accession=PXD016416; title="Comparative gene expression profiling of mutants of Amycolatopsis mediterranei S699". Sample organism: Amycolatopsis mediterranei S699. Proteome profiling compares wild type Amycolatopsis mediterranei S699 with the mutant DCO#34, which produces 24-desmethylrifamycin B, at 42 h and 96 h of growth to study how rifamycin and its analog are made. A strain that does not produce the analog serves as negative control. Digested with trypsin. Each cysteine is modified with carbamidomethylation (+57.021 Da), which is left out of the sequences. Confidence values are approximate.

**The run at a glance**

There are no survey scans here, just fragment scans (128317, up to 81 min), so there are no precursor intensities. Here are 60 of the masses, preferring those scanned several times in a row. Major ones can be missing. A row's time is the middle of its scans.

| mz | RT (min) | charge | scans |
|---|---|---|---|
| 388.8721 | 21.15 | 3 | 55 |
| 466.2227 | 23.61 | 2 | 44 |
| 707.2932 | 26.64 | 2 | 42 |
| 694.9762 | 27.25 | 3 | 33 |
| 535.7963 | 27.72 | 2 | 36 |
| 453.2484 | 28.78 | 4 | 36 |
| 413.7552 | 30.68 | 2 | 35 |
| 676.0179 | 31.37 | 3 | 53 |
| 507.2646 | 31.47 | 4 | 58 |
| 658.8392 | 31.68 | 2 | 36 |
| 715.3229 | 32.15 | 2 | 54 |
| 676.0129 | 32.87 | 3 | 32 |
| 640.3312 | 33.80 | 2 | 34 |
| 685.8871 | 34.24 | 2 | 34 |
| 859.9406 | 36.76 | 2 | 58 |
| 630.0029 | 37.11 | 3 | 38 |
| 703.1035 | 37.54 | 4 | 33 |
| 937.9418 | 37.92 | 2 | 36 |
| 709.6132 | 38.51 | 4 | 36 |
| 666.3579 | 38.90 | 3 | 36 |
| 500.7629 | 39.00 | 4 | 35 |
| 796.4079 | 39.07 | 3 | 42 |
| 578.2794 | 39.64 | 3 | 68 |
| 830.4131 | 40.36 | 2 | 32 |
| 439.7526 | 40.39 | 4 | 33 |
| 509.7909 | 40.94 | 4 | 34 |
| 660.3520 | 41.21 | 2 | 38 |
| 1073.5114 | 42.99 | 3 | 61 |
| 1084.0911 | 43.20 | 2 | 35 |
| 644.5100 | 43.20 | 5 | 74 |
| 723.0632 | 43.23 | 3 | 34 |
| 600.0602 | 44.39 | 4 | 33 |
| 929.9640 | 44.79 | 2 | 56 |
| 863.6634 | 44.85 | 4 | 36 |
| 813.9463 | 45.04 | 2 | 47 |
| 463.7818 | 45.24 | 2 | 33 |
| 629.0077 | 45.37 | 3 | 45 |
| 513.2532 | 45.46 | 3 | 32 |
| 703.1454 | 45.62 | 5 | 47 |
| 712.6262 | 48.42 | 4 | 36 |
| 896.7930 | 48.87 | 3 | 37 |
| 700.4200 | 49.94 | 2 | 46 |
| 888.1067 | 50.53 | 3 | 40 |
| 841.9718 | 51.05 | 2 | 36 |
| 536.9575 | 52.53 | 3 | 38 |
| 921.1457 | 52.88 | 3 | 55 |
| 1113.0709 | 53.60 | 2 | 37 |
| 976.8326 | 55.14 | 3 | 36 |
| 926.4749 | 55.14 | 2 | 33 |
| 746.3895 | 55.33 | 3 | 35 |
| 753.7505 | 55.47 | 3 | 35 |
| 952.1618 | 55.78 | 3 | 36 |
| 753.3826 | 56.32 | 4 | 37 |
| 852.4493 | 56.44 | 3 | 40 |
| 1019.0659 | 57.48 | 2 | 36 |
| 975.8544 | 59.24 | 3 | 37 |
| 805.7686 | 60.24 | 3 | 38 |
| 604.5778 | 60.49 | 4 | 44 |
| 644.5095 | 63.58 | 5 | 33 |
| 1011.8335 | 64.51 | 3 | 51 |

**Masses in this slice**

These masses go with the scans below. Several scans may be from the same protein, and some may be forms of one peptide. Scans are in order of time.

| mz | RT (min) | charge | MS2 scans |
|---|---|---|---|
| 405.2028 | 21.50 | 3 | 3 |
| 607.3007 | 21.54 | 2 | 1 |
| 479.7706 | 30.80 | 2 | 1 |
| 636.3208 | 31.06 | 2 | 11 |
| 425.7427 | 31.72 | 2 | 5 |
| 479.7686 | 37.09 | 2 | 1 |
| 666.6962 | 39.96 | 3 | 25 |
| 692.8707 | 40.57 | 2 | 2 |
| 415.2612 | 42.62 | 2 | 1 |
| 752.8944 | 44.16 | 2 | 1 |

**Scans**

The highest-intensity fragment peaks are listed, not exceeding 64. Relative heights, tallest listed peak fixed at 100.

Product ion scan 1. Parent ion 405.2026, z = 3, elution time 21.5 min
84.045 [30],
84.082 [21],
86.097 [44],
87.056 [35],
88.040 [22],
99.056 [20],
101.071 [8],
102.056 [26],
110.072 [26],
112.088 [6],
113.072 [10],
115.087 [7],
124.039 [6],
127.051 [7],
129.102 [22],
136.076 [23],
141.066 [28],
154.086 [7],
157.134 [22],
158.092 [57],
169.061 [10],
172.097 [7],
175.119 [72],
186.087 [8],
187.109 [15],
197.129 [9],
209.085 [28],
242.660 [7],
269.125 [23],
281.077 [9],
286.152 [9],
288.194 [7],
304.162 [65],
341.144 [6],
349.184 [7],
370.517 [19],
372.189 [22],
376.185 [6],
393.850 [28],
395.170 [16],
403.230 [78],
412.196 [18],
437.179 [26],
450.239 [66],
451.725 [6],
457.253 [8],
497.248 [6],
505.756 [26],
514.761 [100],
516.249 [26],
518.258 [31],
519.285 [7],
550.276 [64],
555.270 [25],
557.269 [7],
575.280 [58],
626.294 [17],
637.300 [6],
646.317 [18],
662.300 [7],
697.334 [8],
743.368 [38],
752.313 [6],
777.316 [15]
First choice: NAERPAGDVER
Confidence in the match: 99%
Not ruled out: none
What each peak is: immonium E-H2O = 84.045; a1 = 87.056; immonium D = 88.040; immonium E = 102.056; immonium R-NH3 = 112.088; a2 = 158.092; b2-NH3 = 169.061; y1 = 175.119; b2 = 186.087; y2-H2O = 286.152; y2 = 304.162; PAGD internal = 341.144; y7++ = 372.189; y3 = 403.230; y8++ = 450.239; y9-H2O++ = 505.756; y9++ = 514.761; y4 = 518.258; y10++ = 550.276; y5-H2O = 557.269; y5 = 575.280; y6 = 646.317; y7 = 743.368

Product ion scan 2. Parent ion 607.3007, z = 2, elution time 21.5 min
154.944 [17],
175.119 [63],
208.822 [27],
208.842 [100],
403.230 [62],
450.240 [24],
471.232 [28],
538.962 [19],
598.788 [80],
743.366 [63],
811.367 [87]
Same neutral mass as scan 1, at another charge and at about the same time. Shared peaks include scan 1's y1, y3, y7 and y8++.
First choice: NAERPAGDVER
Confidence in the match: 90%
Not ruled out: none
What each peak is: y1 = 175.119; y3 = 403.230; y8++ = 450.240; b4 = 471.232; precursor-NH3++ = 598.788; y7 = 743.366; b8 = 811.367

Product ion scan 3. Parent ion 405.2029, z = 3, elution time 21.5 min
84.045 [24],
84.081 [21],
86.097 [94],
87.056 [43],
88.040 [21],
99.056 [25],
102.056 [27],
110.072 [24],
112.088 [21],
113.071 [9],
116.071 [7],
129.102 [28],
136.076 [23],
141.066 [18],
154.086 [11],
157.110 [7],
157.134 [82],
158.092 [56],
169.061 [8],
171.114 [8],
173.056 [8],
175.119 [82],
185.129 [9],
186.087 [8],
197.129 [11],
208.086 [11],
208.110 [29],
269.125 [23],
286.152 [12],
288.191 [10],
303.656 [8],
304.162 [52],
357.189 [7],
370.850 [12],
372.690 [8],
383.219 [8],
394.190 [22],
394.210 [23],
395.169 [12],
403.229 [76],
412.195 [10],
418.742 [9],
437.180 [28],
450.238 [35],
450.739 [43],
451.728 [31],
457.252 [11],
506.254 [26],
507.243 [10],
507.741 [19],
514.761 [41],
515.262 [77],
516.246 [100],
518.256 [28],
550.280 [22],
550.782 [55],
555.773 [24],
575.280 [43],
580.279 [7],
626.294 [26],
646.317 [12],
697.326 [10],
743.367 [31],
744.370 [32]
Same neutral mass as scan 2, at another charge and at about the same time. The peaks in common include that scan's y1, y3, y7 and y8++.
First choice: NAERPAGDVER
Confidence in the match: 99%
Not ruled out: none
What each peak is: immonium E-H2O = 84.045; a1 = 87.056; immonium D = 88.040; immonium E = 102.056; immonium R-NH3 = 112.088; y1-H2O = 157.110; a2 = 158.092; b2-NH3 = 169.061; y1 = 175.119; b2 = 186.087; y2-H2O = 286.152; y2 = 304.162; AER internal = 357.189; y3 = 403.229; y8++ = 450.238; y9++ = 514.761; y4 = 518.256; y10++ = 550.280; y5 = 575.280; y6 = 646.317; y7 = 743.367

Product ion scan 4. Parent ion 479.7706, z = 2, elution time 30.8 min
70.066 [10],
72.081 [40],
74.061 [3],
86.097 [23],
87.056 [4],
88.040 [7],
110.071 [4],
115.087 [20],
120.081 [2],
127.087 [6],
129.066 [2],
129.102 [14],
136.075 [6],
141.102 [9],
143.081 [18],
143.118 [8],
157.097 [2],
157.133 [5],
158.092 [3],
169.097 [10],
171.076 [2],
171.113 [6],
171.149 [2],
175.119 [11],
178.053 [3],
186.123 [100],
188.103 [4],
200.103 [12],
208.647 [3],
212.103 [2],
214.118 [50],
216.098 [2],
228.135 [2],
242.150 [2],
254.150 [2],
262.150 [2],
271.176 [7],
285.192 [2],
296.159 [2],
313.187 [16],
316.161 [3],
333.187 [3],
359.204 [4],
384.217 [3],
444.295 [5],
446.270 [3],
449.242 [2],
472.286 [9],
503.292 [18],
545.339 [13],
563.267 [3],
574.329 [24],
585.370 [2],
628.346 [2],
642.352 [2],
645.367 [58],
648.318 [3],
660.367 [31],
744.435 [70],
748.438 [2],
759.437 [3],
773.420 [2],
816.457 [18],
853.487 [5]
First choice: AAGVDTGLVR
Confidence in the match: 99%
Not ruled out: none
What each peak is: immonium V = 72.081; immonium T = 74.061; immonium L/I = 86.097; immonium D = 88.040; a2 = 115.087; b2 = 143.081; y1-NH3 = 158.092; y1 = 175.119; b3 = 200.103; AGV internal = 228.135; y4 = 444.295; y5 = 545.339; y6-H2O = 642.352; y6 = 660.367; y7 = 759.437; y8 = 816.457
Likely co-fragmented peptide: NVVAAGLASR, 2+, precursor 479.28. Ions: b2 = 214.118; y2 = 262.150; b3 = 313.187; y3 = 333.187; y4 = 446.270; y5 = 503.292; y6 = 574.329; y7 = 645.367; y8 = 744.435

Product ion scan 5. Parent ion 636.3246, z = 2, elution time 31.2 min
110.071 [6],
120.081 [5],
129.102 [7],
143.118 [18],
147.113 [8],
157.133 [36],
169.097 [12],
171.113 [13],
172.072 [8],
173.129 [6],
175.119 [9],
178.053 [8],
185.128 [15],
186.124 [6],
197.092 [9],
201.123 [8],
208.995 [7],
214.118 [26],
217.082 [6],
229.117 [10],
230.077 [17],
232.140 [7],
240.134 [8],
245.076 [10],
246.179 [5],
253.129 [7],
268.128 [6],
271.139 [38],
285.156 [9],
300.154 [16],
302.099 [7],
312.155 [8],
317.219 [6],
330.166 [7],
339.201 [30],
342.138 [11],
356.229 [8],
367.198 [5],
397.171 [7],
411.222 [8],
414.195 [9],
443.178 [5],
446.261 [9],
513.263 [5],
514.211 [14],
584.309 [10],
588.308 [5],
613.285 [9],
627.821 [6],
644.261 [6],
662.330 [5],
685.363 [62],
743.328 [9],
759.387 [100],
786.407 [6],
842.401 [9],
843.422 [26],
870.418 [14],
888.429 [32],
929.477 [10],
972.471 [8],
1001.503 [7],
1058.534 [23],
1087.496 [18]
First choice: VNGLEPTDEAVK
Confidence in the match: 90%
Not ruled out: none
What each peak is: y1-H2O = 129.102; y1 = 147.113; a2 = 186.124; b2-NH3 = 197.092; b2 = 214.118; y2 = 246.179; b3-H2O = 253.129; b3 = 271.139; NGL internal = 285.156; GLE internal = 300.154; y3 = 317.219; b4-NH3 = 367.198; NGLE internal = 414.195; EPTD internal = 443.178; y4 = 446.261; b5 = 513.263; PTDEA internal = 514.211; PTDEAV internal = 613.285; y6 = 662.330; y7 = 759.387; y8-H2O = 870.418; y8 = 888.429; y10 = 1058.534

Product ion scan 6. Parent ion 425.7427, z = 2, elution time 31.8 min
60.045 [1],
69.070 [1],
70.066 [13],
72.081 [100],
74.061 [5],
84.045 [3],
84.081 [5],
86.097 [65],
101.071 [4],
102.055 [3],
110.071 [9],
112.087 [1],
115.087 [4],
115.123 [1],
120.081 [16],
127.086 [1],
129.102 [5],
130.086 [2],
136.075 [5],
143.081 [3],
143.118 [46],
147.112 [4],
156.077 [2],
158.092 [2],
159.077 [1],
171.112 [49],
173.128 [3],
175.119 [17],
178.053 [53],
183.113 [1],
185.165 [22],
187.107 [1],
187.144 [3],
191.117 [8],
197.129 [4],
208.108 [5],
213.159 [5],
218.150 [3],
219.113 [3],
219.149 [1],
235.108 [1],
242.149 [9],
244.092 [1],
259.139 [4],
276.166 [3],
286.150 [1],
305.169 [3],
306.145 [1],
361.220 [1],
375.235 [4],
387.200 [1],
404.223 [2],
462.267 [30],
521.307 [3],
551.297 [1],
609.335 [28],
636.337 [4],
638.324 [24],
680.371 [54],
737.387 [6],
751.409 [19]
First choice: VAAFSVTR
Confidence in the match: 99%
Not ruled out: none
What each peak is: immonium S = 60.045; immonium V = 72.081; immonium T = 74.061; immonium R-NH3 = 112.087; AA-CO internal = 115.087; immonium F = 120.081; AA internal = 143.081; a2 = 143.118; y1-NH3 = 158.092; b2 = 171.112; y1 = 175.119; SV internal = 187.107; AF-CO internal = 191.117; AF internal = 219.113; FS internal = 235.108; b3 = 242.149; y2-NH3 = 259.139; y2 = 276.166; y5++ = 305.169; AFS internal = 306.145; y3 = 375.235; y4 = 462.267; y5 = 609.335; y6 = 680.371; y7 = 751.409

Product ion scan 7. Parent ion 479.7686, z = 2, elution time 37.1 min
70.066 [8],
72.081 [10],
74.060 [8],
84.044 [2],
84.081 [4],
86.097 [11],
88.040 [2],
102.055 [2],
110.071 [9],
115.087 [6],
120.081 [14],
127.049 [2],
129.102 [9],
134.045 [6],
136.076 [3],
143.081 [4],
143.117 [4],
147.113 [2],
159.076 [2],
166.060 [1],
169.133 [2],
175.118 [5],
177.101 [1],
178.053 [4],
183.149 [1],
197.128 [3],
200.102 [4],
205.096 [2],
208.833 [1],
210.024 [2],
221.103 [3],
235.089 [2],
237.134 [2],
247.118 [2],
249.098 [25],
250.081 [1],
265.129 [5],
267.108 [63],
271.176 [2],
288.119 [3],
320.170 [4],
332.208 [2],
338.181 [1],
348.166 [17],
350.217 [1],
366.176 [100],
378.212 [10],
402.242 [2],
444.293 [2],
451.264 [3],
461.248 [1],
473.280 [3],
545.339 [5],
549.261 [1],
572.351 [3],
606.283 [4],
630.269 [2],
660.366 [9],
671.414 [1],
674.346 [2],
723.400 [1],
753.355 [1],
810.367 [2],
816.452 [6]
The same precursor as scan 4, but 6 min later. Shared peaks include scan 4's b2, b3, y1, y4, y5, y6 and y8.
First choice: AAGVDTGLVR
Confidence in the match: 90%
Not ruled out: none
What each peak is: immonium V = 72.081; immonium T = 74.060; immonium L/I = 86.097; immonium D = 88.040; a2 = 115.087; b2 = 143.081; y1 = 175.118; b3 = 200.102; y4 = 444.293; y5 = 545.339; y6 = 660.366; y8 = 816.452

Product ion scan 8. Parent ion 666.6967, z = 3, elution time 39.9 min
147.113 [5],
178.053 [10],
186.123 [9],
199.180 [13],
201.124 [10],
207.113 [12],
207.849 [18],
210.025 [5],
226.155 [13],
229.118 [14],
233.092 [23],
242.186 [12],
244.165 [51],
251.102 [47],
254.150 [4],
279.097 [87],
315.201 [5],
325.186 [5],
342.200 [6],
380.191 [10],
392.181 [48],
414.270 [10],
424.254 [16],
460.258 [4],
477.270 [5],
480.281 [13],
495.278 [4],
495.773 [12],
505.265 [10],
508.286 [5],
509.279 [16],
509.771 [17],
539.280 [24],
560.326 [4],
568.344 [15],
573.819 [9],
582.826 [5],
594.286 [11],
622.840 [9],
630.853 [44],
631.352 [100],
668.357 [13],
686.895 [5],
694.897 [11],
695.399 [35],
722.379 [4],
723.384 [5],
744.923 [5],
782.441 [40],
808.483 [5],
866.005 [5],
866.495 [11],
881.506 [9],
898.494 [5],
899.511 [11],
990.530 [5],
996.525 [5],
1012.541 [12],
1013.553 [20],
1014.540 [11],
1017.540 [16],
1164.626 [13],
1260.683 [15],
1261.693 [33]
First choice: no peptide assigned

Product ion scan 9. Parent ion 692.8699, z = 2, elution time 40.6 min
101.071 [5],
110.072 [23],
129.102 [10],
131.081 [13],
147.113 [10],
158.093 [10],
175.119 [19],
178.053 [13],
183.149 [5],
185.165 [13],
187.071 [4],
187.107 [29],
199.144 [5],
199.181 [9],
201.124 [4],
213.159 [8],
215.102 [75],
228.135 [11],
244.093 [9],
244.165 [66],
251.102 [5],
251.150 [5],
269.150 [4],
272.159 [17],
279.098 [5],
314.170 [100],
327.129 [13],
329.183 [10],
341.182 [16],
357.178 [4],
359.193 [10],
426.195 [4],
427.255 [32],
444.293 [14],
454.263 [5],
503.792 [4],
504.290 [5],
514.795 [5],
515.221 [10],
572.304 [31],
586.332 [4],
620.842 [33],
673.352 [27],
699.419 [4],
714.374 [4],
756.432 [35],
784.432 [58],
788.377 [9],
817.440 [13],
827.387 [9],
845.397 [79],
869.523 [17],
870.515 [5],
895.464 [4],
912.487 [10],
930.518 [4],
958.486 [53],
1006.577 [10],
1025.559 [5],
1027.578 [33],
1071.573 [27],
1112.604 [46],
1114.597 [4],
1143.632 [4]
First choice: DVVLIGDTPNDVK
Confidence in the match: 99%
Not ruled out: none
What each peak is: y1-H2O = 129.102; y1 = 147.113; VL-CO internal = 185.165; a2 = 187.107; VV internal = 199.144; VL internal = 213.159; b2 = 215.102; b3 = 314.170; PND internal = 327.129; PNDV internal = 426.195; b4 = 427.255; y5 = 572.304; y6 = 673.352; y7 = 788.377; y8-H2O = 827.387; y8 = 845.397; y9 = 958.486; y10 = 1071.573

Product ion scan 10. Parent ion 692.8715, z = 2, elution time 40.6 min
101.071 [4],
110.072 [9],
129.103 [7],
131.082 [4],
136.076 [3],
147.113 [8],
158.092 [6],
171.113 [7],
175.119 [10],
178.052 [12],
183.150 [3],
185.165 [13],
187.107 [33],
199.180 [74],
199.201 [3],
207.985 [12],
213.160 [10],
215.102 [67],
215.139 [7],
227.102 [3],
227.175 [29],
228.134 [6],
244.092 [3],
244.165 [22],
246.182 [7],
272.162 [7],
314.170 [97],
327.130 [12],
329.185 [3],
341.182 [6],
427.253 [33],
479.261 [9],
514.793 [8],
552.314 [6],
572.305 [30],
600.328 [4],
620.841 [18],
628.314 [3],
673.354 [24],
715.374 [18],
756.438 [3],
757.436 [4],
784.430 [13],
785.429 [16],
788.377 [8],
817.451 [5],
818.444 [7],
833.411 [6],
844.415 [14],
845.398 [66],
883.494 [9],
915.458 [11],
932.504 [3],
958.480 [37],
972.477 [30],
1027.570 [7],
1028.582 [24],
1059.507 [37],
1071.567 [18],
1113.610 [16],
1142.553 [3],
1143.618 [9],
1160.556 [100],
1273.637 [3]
The same precursor as scan 9 and at about the same time. The peaks in common include that scan's b4, y1, y5, y6, y7, y8, y9 and y10.
First choice: DVVLIGDTPNDVK
Confidence in the match: 99%
Not ruled out: none
What each peak is: y1-H2O = 129.103; y1 = 147.113; a2 = 187.107; b2 = 215.102; y2 = 246.182; b3 = 314.170; PND internal = 327.130; b4 = 427.253; y5 = 572.305; y6 = 673.354; y7 = 788.377; y8 = 845.398; y9 = 958.480; y10 = 1071.567
Likely co-fragmented peptide: IITSGAEYYTLR, 2+, precursor 693.87. Ions: y1 = 175.119; b2 = 227.175; y4 = 552.314; y5 = 715.374; y6 = 844.415; y7 = 915.458; y8 = 972.477; y9 = 1059.507; y10 = 1160.556; y11 = 1273.637

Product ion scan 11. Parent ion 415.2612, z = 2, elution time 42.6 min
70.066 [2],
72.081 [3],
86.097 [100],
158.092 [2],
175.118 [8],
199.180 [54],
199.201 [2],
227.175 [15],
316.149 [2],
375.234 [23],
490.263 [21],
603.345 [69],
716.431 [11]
First choice: LLLDSLR
Confidence in the match: 99%
Not ruled out: none
What each peak is: immonium L/I = 86.097; y1-NH3 = 158.092; y1 = 175.118; a2 = 199.180; b2 = 227.175; LDS internal = 316.149; y3 = 375.234; y4 = 490.263; y5 = 603.345; y6 = 716.431

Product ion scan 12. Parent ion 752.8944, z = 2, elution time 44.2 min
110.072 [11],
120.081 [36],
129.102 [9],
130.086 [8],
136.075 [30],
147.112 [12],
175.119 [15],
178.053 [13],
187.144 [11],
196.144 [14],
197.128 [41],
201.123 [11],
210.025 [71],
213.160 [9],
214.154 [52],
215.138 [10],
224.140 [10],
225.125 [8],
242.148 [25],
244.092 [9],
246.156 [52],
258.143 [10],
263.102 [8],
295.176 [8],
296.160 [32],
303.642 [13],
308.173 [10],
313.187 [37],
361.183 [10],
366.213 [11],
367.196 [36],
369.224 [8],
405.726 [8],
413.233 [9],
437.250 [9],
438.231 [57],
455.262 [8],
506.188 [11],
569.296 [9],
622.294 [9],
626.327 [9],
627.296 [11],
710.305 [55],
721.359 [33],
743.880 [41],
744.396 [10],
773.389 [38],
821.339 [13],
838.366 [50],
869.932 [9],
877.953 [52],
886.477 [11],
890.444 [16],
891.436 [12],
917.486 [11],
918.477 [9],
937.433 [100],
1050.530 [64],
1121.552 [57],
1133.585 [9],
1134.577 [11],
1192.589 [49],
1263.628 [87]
First choice: QLAAALVQGYEDAR
Confidence in the match: 99%
Not ruled out: none
What each peak is: immonium Y = 136.075; y1 = 175.119; LV internal = 213.160; a2 = 214.154; b2-H2O = 224.140; b2-NH3 = 225.125; b2 = 242.148; y2 = 246.156; b3-H2O = 295.176; b3-NH3 = 296.160; b3 = 313.187; y3 = 361.183; b4-H2O = 366.213; b4-NH3 = 367.196; b5-H2O = 437.250; b5-NH3 = 438.231; b5 = 455.262; y6 = 710.305; precursor-H2O++ = 743.880; y7-NH3 = 821.339; y7 = 838.366; y8 = 937.433; y9 = 1050.530; y10 = 1121.552; y11 = 1192.589; y12 = 1263.628
Likely co-fragmented peptide: AVHADGAVLTVSGSVTGLDEVEK, 3+, precursor 752.06. Ions: y1 = 147.112; b3 = 308.173; b7 = 622.294; b8 = 721.359; y8 = 890.444

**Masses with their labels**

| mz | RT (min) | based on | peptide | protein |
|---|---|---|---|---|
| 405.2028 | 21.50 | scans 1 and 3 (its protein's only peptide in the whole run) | NAERPAGDVER | Uncharacterized protein (A0A9R0U5T1) (rests on one peptide) |
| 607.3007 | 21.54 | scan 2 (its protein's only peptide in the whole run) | NAERPAGDVER | Uncharacterized protein (A0A9R0U5T1) (rests on one peptide) |
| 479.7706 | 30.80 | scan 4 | AAGVDTGLVR | rbsK |
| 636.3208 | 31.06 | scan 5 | VNGLEPTDEAVK | Haloacid dehalogenase (A0A9R0UBW2) |
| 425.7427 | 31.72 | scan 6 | VAAFSVTR | rbsK |
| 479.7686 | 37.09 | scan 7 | AAGVDTGLVR | rbsK |
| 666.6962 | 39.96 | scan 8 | unknown | - |
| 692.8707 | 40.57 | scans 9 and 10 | DVVLIGDTPNDVK | Haloacid dehalogenase (A0A9R0UBW2) |
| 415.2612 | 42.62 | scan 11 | LLLDSLR | rbsK |
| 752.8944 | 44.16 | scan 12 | QLAAALVQGYEDAR | Haloacid dehalogenase (A0A9R0UBW2) |

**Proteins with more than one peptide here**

- Scans 4, 6, 7 and 11: 3 peptides of Ribokinase (rbsK, A0A9R0PKV1). These scans cover residues 70-86 and 267-274 of its 289 residues.
- Scans 5, 9, 10 and 12: 3 peptides of Haloacid dehalogenase (RAM_34855, A0A9R0UBW2). These scans cover residues 64-89 and 178-190 of its 238 residues.